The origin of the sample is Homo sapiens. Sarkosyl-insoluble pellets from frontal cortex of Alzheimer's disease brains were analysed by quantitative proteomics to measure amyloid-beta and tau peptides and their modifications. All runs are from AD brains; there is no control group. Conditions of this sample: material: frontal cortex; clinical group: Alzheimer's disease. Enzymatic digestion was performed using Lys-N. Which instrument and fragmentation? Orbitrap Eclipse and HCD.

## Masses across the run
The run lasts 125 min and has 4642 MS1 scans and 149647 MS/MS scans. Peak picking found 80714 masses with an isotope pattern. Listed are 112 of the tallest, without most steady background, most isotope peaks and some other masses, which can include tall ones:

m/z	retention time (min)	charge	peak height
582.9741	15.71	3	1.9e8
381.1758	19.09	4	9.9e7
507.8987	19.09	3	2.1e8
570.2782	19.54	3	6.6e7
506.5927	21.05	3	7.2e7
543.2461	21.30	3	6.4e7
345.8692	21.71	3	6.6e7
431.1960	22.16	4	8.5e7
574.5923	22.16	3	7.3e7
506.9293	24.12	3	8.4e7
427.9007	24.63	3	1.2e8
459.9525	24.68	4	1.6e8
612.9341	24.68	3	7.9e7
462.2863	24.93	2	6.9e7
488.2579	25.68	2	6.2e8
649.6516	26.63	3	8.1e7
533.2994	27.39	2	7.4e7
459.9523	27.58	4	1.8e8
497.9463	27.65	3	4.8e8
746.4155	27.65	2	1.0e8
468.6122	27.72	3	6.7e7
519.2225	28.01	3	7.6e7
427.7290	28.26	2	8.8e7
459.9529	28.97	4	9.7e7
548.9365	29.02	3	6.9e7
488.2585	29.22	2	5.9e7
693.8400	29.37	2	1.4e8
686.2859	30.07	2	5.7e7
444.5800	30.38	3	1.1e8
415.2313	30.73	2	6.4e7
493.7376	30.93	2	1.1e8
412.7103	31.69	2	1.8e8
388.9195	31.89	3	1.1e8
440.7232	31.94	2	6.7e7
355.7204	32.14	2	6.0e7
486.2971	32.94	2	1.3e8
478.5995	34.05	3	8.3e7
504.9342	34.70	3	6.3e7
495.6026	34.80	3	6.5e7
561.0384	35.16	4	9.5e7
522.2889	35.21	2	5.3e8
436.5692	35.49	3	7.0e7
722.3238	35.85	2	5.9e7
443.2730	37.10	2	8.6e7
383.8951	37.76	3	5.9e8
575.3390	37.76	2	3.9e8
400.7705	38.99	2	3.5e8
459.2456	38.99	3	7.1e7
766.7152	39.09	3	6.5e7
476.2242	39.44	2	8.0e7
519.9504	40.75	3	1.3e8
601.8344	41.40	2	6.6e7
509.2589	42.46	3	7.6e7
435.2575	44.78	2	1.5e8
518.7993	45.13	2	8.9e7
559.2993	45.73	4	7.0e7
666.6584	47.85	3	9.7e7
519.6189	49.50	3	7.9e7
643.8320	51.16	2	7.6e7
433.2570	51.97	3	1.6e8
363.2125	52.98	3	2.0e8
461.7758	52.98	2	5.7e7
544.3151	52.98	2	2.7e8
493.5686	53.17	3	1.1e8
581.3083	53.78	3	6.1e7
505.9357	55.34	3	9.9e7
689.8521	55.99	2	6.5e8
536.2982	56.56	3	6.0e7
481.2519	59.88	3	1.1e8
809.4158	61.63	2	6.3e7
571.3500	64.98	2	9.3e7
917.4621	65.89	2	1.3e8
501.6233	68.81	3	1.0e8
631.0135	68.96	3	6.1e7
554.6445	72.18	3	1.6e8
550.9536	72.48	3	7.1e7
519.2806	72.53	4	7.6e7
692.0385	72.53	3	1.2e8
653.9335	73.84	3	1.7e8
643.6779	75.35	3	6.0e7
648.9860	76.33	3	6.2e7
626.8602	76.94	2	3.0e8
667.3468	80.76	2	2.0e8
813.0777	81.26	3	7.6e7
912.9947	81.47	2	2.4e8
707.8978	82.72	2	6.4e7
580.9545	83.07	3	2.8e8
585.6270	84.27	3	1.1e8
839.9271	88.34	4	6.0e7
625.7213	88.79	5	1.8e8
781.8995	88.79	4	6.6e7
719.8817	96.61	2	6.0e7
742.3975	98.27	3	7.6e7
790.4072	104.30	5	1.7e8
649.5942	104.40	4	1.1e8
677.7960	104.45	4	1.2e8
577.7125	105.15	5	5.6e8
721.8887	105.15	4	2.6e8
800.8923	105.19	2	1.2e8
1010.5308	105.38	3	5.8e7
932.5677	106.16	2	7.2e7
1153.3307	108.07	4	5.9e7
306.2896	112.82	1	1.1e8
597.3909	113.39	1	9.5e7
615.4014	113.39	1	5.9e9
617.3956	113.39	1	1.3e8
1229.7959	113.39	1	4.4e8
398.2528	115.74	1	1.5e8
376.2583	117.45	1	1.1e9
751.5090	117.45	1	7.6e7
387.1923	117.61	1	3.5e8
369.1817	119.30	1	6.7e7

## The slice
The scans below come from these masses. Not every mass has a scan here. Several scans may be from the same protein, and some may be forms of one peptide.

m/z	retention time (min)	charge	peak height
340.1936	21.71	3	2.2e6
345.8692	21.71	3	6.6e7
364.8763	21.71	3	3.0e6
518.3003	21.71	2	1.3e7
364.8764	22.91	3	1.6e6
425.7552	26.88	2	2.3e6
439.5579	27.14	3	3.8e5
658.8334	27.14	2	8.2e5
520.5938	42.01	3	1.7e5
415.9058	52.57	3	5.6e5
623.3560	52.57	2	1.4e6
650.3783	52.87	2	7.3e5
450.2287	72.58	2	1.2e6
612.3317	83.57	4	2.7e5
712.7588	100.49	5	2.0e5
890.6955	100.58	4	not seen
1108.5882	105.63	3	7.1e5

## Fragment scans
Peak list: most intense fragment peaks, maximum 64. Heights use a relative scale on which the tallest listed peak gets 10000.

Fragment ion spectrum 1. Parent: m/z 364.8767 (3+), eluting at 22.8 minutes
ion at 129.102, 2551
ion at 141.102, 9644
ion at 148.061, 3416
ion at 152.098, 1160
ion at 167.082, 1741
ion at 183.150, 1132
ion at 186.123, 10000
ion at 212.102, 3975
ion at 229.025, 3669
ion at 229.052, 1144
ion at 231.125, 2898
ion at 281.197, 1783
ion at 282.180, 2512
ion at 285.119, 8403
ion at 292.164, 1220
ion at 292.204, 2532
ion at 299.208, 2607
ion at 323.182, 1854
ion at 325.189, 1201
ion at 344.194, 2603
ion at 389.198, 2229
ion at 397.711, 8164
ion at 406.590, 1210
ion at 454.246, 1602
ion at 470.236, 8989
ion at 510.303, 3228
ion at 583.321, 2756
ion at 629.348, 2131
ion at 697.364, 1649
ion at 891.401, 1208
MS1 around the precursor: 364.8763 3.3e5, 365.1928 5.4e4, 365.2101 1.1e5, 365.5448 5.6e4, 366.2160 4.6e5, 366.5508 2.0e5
Proposed peptide: [+57.0215]-KLPNLGKHE
Reliability: 75%
Other candidates: K[+57.0215]LPNLGKHE 10%
The fragments leave the site open.
Protein: Creatine kinase B-type (CKB, P12277)
Fragment matches for the first candidate: b2-H2O++ at 141.102; y1 at 148.061; b1 at 186.123; int(PN) at 212.102; b2-H2O at 281.197; b2-NH3 at 282.180; y2 at 285.119; y5++ at 292.164; b2 at 299.208; int(GKH) at 323.182; int(LPN) at 325.189; y7-NH3++ at 389.198; y7++ at 397.711; y4 at 470.236; b4 at 510.303; y5 at 583.321; y6 at 697.364

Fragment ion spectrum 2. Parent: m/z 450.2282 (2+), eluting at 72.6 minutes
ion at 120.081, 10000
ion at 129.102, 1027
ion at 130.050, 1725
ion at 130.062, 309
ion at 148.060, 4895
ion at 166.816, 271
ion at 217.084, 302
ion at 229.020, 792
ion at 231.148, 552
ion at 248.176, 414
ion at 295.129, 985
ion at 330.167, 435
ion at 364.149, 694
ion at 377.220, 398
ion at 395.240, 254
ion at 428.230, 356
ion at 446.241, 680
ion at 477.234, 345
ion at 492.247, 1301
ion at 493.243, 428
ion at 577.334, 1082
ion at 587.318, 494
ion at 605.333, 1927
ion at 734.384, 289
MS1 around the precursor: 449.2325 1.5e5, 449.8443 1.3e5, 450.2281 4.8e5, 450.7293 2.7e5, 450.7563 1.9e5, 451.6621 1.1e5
Proposed peptide: KFTDLFE
Reliability: 98%
Protein: Programmed cell death 6-interacting protein (PDCD6IP, Q8WUM4)
Fragment matches: imm. F at 120.081; y1-H2O at 130.050; y1 at 148.060; int(TD) at 217.084; a2 at 248.176; y2 at 295.129; int(TDL) at 330.167; int(FTD) at 364.149; b3 at 377.220; int(FTDL) at 477.234; b4 at 492.247; a5 at 577.334; b5-H2O at 587.318; b5 at 605.333; b6-H2O at 734.384

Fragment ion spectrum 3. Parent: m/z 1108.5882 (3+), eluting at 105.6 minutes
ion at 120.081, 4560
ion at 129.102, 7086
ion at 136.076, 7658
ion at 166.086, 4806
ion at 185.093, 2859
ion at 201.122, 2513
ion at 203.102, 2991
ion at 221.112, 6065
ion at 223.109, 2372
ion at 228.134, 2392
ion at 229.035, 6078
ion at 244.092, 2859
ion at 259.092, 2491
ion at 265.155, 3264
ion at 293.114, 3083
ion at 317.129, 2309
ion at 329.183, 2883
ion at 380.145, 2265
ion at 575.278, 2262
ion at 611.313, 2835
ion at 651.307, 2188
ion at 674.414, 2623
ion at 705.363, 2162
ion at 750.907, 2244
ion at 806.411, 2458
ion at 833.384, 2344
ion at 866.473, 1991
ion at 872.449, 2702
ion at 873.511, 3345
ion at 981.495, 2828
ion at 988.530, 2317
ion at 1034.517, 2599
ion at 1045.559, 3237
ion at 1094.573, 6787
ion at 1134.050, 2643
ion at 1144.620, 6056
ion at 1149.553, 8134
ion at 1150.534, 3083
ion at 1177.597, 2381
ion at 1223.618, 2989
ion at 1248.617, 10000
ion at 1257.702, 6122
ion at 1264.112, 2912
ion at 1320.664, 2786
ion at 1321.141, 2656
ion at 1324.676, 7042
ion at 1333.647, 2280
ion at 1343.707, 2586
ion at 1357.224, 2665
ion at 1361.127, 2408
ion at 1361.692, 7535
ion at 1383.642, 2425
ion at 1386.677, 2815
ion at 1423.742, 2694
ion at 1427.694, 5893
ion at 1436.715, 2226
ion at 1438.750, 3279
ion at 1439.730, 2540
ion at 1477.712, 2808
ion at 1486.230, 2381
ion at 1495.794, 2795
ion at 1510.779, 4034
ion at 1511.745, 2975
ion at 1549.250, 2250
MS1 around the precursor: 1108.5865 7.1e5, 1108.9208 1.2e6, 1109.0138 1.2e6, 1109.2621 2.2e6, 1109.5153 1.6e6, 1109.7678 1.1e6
Proposed peptide: KFLTALAQDGVINEEALSVTELDRVYGGLTT
Reliability: 99%
Protein: Programmed cell death 6-interacting protein (PDCD6IP, Q8WUM4)
Fragment matches: imm. F at 120.081; imm. Y at 136.076; y2-H2O at 203.102; y2 at 221.112; int(GGL) at 228.134; int(GGLT) at 329.183; y6 at 611.313; b6 at 674.414; b14++ at 750.907; b15-H2O++ at 806.411; y8 at 866.473; b8 at 873.511; y9 at 981.495; b9 at 988.530; b10 at 1045.559; y10 at 1094.573; b11 at 1144.620; y11 at 1223.618; b12 at 1257.702; y12 at 1324.676; b25++ at 1357.224; y13 at 1423.742; b26++ at 1438.750; b28++ at 1495.794; y14 at 1510.779

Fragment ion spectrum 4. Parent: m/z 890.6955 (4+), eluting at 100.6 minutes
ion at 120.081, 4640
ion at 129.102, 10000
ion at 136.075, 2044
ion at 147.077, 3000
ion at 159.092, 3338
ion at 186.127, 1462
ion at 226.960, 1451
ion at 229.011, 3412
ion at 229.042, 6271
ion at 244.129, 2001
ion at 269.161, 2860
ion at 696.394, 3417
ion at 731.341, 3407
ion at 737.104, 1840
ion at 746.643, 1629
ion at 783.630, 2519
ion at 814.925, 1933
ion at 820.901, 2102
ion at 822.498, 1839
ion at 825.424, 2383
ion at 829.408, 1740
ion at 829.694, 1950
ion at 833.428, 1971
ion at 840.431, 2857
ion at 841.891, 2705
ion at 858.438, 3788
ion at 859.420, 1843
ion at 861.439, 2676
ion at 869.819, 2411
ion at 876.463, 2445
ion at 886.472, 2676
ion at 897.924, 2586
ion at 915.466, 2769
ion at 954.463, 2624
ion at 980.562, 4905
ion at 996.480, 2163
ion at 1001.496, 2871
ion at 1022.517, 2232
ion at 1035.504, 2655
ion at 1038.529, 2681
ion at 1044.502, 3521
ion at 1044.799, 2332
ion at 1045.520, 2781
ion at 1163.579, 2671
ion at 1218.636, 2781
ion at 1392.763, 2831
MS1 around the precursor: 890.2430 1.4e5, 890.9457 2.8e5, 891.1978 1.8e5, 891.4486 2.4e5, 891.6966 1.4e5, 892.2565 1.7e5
Proposed peptide: KDYEFMWNPHLGYILTC[+57.0215]PSNLGTGLRAGVHI
Reliability: 90%
Protein: Creatine kinase B-type (CKB, P12277)
Fragment matches: imm. F at 120.081; imm. Y at 136.075; imm. W at 159.092; b2 at 244.129; y2 at 269.161; y14++ at 696.394; b11++ at 731.341; y8 at 822.498; b14++ at 897.924; b15++ at 954.463; y10 at 980.562; b16-NH3++ at 996.480

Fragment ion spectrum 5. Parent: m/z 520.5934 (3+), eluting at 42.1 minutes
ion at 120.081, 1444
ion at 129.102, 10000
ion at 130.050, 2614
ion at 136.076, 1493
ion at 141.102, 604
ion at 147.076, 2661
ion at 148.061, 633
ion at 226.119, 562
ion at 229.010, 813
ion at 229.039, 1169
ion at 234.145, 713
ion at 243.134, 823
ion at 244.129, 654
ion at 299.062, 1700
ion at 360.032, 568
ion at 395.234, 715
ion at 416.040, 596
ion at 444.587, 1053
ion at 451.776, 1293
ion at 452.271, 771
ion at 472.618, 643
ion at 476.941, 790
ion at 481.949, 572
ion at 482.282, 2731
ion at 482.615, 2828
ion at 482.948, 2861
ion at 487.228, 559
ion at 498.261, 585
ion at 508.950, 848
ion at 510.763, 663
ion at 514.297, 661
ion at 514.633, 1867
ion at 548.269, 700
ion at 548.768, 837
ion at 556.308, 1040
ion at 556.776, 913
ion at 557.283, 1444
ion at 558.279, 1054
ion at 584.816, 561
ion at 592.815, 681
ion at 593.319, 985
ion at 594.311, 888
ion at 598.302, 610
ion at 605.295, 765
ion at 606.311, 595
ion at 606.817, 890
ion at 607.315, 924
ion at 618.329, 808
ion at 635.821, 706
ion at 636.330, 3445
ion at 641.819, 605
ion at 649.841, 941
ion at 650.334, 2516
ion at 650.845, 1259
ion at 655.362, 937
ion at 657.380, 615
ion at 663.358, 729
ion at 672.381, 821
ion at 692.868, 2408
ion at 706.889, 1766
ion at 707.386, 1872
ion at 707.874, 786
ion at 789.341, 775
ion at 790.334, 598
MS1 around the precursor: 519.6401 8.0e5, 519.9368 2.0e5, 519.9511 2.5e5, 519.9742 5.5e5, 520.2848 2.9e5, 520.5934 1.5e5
Proposed peptide: KDVSDEDVARAINQ
Reliability: 90%
Protein: Vacuolar protein sorting-associated protein 16 homolog (VPS16, Q9H269)
Fragment matches: y1-NH3 at 130.050; y1 at 147.076; b2-H2O at 226.119; b2 at 244.129; y10-H2O++ at 556.776; b10++ at 558.279; b12-NH3++ at 641.819; b12++ at 650.334; y6-NH3 at 655.362; y6 at 672.381; b7 at 789.341

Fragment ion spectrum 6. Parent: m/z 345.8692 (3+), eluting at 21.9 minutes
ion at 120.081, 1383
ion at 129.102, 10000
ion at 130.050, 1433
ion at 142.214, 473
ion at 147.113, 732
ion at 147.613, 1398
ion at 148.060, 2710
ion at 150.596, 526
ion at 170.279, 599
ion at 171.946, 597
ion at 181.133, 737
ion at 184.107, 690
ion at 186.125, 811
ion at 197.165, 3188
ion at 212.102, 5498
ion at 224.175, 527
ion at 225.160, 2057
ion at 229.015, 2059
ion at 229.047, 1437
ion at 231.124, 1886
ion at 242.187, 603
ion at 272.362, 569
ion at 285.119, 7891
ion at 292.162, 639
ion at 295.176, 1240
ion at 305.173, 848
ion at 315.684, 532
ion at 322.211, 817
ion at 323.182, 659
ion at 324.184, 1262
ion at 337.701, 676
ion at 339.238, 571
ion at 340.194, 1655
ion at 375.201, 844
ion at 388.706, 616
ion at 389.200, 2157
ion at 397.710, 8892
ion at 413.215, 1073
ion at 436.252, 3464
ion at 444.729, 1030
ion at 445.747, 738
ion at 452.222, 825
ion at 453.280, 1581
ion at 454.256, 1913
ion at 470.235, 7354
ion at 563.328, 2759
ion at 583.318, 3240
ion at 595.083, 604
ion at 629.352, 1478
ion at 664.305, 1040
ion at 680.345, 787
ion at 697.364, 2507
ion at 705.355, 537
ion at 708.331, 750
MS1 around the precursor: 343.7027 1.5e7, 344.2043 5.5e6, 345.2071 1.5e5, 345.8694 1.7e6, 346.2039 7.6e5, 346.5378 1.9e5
Proposed peptide: KLPNLGKHE
Reliability: 99%
Protein: Creatine kinase B-type (CKB, P12277)
Fragment matches: y1-H2O at 130.050; y1 at 148.060; int(PN-CO) at 184.107; int(GK) at 186.125; int(PN) at 212.102; b2-H2O at 224.175; b2-NH3 at 225.160; b2 at 242.187; y2 at 285.119; y5++ at 292.162; b3-NH3 at 322.211; int(GKH) at 323.182; b3 at 339.238; parent-NH3+++ at 340.194; y7-H2O++ at 388.706; y7-NH3++ at 389.200; y7++ at 397.710; y3 at 413.215; b4-NH3 at 436.252; y4-H2O at 452.222; b4 at 453.280; y8++ at 454.256; y4 at 470.235; y5 at 583.318; y6 at 697.364

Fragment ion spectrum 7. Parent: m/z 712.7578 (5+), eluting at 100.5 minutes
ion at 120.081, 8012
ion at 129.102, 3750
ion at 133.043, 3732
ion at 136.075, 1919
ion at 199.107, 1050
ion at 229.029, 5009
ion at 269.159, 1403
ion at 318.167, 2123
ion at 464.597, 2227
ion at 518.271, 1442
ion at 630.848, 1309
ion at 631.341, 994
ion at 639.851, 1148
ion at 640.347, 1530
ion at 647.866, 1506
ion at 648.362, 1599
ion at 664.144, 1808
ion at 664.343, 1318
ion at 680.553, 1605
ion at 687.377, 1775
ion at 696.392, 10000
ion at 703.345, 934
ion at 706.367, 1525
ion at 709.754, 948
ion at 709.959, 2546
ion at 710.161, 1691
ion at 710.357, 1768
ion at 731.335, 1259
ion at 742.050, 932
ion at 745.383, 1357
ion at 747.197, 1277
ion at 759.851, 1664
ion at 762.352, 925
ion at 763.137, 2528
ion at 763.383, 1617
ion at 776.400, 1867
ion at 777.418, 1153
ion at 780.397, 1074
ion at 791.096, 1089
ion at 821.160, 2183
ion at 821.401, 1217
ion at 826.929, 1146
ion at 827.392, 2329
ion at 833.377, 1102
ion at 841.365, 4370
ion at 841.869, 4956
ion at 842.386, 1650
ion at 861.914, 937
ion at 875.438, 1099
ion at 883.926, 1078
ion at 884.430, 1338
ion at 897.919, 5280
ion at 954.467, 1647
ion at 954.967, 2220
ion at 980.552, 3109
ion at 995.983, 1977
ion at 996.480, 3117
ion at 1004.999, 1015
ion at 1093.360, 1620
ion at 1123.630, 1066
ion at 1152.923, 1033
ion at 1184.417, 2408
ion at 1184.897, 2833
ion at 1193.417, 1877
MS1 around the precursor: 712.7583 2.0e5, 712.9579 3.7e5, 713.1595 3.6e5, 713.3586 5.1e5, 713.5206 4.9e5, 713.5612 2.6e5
The same neutral mass as scan 4, in a different charge state and at about the same time. The peaks in common include that scan's b11++, b14++, b15++, y2, y10 and y14++.
Proposed peptide: KDYEFMWNPHLGYILTC[+57.0215]PSNLGTGLRAGVHI
Reliability: 90%
Protein: Creatine kinase B-type (CKB, P12277)
Fragment matches: imm. F at 120.081; imm. C(cam) at 133.043; imm. Y at 136.075; y2 at 269.159; y14+++ at 464.597; y13++ at 647.866; y13++ iso1 at 648.362; y14-H2O++ at 687.377; y14++ at 696.392; b11++ at 731.335; b12++ at 759.851; y15++ at 776.400; y16++ at 826.929; b13++ at 841.365; b13++ iso1 at 841.869; b14++ at 897.919; b15++ at 954.467; b15++ iso1 at 954.967; y10 at 980.552; b16-H2O++ at 995.983; b16-NH3++ at 996.480; b16++ at 1004.999

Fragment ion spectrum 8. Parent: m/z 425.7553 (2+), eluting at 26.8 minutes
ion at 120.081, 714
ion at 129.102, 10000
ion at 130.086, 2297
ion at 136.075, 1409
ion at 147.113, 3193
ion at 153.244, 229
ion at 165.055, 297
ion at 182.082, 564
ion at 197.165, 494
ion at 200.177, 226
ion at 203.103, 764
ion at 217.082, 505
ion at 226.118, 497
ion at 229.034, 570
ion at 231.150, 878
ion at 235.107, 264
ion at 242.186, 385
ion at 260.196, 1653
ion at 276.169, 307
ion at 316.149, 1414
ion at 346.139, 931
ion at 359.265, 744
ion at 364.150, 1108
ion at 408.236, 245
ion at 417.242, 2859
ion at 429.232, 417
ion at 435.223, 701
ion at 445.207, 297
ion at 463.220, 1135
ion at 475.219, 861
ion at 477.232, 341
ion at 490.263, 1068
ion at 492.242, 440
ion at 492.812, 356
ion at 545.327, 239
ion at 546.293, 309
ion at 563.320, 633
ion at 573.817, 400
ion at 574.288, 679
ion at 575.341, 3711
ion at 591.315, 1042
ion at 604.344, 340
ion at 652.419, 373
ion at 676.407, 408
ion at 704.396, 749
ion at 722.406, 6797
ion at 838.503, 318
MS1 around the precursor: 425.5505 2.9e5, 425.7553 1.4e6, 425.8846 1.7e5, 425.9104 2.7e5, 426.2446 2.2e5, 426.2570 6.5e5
Proposed peptide: KFSEVLK
Reliability: 99%
Protein: Creatine kinase B-type (CKB, P12277)
Fragment matches: imm. F at 120.081; y1-H2O at 129.102; y1-NH3 at 130.086; y1 at 147.113; int(SE) at 217.082; int(FS) at 235.107; y2-H2O at 242.186; y2 at 260.196; b2 at 276.169; int(SEV) at 316.149; int(FSE-H2O) at 346.139; y3 at 359.265; int(FSE) at 364.150; parent-NH3++ at 417.242; int(SEVL) at 429.232; int(FSEV) at 463.220; b4-NH3 at 475.219; b4 at 492.242; a5 at 563.320; b5-NH3 at 574.288; y5 at 575.341; b5 at 591.315; b6 at 704.396; y6 at 722.406

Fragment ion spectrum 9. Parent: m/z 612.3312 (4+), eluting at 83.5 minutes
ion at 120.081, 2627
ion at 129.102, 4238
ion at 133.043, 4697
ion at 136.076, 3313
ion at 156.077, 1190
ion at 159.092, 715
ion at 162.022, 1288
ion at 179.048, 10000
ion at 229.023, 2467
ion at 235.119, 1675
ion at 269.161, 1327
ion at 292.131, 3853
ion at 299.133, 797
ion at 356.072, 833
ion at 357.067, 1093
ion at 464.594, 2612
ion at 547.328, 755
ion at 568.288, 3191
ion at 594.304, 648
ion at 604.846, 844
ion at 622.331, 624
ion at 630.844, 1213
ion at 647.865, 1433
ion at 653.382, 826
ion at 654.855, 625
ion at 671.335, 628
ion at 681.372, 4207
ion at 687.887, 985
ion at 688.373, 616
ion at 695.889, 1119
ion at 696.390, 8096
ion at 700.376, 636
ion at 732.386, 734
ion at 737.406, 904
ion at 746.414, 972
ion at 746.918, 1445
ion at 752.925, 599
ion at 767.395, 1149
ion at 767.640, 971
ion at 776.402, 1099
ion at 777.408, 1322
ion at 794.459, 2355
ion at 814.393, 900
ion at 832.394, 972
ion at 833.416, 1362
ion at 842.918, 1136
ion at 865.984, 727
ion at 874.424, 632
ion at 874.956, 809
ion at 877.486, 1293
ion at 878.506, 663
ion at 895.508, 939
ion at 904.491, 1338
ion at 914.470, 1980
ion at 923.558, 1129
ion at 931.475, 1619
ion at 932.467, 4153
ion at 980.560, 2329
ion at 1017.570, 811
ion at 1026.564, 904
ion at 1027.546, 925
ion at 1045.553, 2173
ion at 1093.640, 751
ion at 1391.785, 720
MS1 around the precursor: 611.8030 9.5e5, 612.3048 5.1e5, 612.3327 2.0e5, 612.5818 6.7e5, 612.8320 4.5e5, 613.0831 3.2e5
Relative to scan 7, the neutral mass is about 1113.46 Da lighter. Recurring here: scan 7's y2, y10, y13++, y14++, y14+++ and y15++.
Proposed peptide: PHLGYILTC[+57.0215]PSNLGTGLRAGVHI
Reliability: 99%
Protein: Creatine kinase B-type (CKB, P12277)
Fragment matches: imm. C(cam) at 133.043; imm. Y at 136.076; b2 at 235.119; y2 at 269.161; int(PSN) at 299.133; y14+++ at 464.594; y11++ at 547.328; b5 at 568.288; y13++ at 647.865; a6 at 653.382; b6 at 681.372; y14-NH3++ at 687.887; y14++ at 696.390; y20+++ at 700.376; y15-H2O++ at 767.395; y15++ at 776.402; b7 at 794.459; y17-NH3++ at 874.956; b8-H2O at 877.486; b8 at 895.508; y9 at 923.558; y10 at 980.560; y11 at 1093.640; y14 at 1391.785

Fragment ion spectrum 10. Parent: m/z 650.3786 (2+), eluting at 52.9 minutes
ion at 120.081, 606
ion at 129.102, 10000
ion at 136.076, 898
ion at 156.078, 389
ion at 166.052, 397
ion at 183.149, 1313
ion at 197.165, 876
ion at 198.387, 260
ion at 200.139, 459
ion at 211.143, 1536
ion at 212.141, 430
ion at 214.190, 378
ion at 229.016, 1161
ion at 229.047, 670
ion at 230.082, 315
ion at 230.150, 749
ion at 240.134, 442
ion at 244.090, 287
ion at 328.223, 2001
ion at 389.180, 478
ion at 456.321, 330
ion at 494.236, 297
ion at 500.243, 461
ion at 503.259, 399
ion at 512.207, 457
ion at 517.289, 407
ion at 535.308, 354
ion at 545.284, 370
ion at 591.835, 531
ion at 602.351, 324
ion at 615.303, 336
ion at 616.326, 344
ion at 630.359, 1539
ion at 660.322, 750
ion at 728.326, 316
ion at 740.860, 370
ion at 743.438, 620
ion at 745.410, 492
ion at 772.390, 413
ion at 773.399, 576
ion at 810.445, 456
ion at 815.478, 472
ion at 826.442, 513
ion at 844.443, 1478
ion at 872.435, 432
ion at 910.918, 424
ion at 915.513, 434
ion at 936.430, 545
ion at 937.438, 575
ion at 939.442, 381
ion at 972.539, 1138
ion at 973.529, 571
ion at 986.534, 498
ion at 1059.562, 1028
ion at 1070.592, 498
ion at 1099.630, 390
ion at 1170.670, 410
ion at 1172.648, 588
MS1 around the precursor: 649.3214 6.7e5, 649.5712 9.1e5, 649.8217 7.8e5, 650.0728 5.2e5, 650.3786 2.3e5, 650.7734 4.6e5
Proposed peptide: KTSEVDLAKPLV
Reliability: 99%
Protein: Programmed cell death 6-interacting protein (PDCD6IP, Q8WUM4)
Fragment matches: b2-H2O at 212.141; b2 at 230.150; y3 at 328.223; y4 at 456.321; b10++ at 535.308; b5 at 545.284; b11++ at 591.835; b6 at 660.322; a7 at 745.410; b7 at 773.399; b8-H2O at 826.442; b8 at 844.443; b9 at 972.539; y10 at 1070.592

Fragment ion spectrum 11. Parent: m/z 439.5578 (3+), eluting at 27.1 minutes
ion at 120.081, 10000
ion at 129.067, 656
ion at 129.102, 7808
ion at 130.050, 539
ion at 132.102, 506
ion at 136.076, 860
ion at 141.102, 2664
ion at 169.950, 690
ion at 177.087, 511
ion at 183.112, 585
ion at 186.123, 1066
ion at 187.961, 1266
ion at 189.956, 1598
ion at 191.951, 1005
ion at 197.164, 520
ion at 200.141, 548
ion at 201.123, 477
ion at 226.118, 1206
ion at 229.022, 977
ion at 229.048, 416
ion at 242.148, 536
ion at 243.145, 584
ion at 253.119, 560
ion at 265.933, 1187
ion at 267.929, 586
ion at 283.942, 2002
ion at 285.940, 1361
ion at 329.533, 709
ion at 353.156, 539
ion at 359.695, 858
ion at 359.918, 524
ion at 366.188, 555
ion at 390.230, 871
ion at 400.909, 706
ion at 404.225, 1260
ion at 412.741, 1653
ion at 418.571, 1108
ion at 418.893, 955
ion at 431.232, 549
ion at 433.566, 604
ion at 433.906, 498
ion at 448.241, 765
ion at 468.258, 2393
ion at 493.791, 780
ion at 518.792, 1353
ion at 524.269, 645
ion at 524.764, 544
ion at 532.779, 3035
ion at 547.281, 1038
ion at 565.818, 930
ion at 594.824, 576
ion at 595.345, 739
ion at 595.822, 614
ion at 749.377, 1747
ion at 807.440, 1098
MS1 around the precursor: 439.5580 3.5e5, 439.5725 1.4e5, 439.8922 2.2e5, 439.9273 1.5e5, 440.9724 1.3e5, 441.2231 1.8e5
Proposed peptide: KNIQVSHQEFS
Reliability: 90%
Protein: Programmed cell death 6-interacting protein (PDCD6IP, Q8WUM4)
Fragment matches: imm. F at 120.081; b2-NH3 at 226.118; b2 at 243.145; y2 at 253.119; int(SHQ) at 353.156; b7++ at 404.225; b8++ at 468.258; b9-NH3++ at 524.269; b9++ at 532.779; b7 at 807.440

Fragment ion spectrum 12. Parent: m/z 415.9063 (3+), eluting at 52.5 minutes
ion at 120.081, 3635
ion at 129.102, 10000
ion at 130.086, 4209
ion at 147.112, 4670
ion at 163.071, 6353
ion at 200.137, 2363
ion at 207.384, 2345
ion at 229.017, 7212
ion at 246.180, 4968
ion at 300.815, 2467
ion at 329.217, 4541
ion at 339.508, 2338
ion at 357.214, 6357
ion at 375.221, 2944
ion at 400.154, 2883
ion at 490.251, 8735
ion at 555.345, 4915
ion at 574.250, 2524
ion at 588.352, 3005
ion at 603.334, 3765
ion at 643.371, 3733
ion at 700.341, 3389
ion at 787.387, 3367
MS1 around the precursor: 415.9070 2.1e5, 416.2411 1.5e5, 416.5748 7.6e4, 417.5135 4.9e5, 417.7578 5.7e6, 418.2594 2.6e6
Proposed peptide: KSLLSNLDEVK
Reliability: 99%
Protein: Programmed cell death 6-interacting protein (PDCD6IP, Q8WUM4)
Fragment matches: y1-H2O at 129.102; y1-NH3 at 130.086; y1 at 147.112; y2 at 246.180; b3 at 329.217; y3-H2O at 357.214; y3 at 375.221; y4 at 490.251; y5 at 603.334; b6 at 643.371; y6-NH3 at 700.341; y7-NH3 at 787.387

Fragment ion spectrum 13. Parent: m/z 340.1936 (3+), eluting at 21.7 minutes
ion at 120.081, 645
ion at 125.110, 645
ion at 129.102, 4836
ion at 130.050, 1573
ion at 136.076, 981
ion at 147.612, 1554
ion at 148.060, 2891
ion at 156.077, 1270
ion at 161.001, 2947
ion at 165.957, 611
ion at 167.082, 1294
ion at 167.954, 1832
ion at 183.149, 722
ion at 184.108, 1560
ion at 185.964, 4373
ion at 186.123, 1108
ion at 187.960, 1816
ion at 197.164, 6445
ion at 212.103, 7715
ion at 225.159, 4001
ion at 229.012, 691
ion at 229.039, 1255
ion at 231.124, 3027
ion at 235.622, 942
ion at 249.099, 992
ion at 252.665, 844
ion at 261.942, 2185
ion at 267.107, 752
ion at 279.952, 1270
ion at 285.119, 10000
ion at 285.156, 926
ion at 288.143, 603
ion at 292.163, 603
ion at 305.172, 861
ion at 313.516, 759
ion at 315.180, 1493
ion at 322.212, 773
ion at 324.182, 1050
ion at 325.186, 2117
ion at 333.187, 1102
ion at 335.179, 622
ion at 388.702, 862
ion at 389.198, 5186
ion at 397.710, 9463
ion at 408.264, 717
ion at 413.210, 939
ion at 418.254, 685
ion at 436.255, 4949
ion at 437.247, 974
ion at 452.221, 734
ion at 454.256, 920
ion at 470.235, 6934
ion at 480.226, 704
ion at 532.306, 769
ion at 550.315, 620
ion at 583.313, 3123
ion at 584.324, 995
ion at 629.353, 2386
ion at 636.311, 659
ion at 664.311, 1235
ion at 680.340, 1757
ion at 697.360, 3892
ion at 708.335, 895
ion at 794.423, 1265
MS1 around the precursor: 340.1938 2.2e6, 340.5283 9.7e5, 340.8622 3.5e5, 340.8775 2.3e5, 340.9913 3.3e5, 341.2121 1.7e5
Proposed peptide: unknown

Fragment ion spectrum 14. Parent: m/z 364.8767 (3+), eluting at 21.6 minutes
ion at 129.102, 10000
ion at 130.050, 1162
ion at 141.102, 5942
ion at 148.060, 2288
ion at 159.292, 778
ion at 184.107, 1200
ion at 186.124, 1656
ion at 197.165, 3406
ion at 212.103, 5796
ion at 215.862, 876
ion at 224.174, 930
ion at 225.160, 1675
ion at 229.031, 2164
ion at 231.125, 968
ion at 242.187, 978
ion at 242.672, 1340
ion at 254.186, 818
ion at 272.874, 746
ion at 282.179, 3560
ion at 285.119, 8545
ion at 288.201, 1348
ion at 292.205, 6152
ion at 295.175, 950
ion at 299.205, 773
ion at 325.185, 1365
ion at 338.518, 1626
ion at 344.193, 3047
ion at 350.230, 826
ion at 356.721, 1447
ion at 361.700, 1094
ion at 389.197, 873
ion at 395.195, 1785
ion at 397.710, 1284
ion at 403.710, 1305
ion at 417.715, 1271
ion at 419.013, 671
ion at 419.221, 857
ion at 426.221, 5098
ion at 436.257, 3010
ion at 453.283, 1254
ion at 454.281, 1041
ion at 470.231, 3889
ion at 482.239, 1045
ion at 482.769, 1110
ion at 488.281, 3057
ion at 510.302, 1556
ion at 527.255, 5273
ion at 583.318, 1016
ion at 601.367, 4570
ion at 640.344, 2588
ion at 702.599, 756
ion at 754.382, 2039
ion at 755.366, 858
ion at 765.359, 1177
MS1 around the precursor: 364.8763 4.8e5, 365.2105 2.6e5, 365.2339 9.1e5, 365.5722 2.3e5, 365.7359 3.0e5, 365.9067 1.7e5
Relative to scan 6, the neutral mass is about 57.02 Da heavier. The peaks in common include scan 6's b2, b4, y1 and y2. Moved by the same mass, divided by the ion's charge: scan 6's y3 to 470.231, y4 to 527.255, y5 to 640.344, y6 to 754.382, y7++ to 426.221.
Proposed peptide: KLPNLGK[+57.0215]HE
Reliability: 70%
Other candidates: none of these 30%
Protein: Creatine kinase B-type (CKB, P12277), if the peptide is right
Fragment matches: y1-H2O at 130.050; y1 at 148.060; b2-H2O at 224.174; b2-NH3 at 225.160; b2 at 242.187; y2 at 285.119; int(LPN) at 325.185; y7-NH3++ at 417.715; y7++ at 426.221; b4-NH3 at 436.257; b4 at 453.283; y3 at 470.231; y8++ at 482.769; y4 at 527.255; y5 at 640.344; y6 at 754.382

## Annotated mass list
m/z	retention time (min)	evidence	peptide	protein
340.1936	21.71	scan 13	unknown	-
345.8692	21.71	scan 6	KLPNLGKHE	CKB
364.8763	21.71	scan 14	KLPNLGK[+57.0215]HE (uncertain)	CKB, if the peptide is right
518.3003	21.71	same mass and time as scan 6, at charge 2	KLPNLGKHE	CKB
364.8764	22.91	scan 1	[+57.0215]-KLPNLGKHE (site uncertain)	CKB
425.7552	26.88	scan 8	KFSEVLK	CKB
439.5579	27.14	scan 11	KNIQVSHQEFS	PDCD6IP
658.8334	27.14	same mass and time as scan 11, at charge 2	KNIQVSHQEFS	PDCD6IP
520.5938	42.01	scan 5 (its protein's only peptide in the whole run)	KDVSDEDVARAINQ	VPS16 (rests on one peptide)
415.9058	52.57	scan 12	KSLLSNLDEVK	PDCD6IP
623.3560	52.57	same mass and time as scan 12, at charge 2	KSLLSNLDEVK	PDCD6IP
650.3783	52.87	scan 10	KTSEVDLAKPLV	PDCD6IP
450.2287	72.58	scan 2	KFTDLFE	PDCD6IP
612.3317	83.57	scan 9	PHLGYILTC[+57.0215]PSNLGTGLRAGVHI	CKB
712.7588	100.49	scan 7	KDYEFMWNPHLGYILTC[+57.0215]PSNLGTGLRAGVHI	CKB
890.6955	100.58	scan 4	KDYEFMWNPHLGYILTC[+57.0215]PSNLGTGLRAGVHI	CKB
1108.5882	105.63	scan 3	KFLTALAQDGVINEEALSVTELDRVYGGLTT	PDCD6IP

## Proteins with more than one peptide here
- Scans 1, 4, 6, 7, 8 and 9: 4 peptides of Creatine kinase B-type (CKB, P12277). These scans cover residues 267-313 of its 381 residues. Scan 14 may belong here too.
- Scans 2, 3, 10, 11 and 12: 5 peptides of Programmed cell death 6-interacting protein (PDCD6IP, Q8WUM4). These scans cover residues 11-22, 350-356, 553-563, 583-613 and 627-637 of its 868 residues.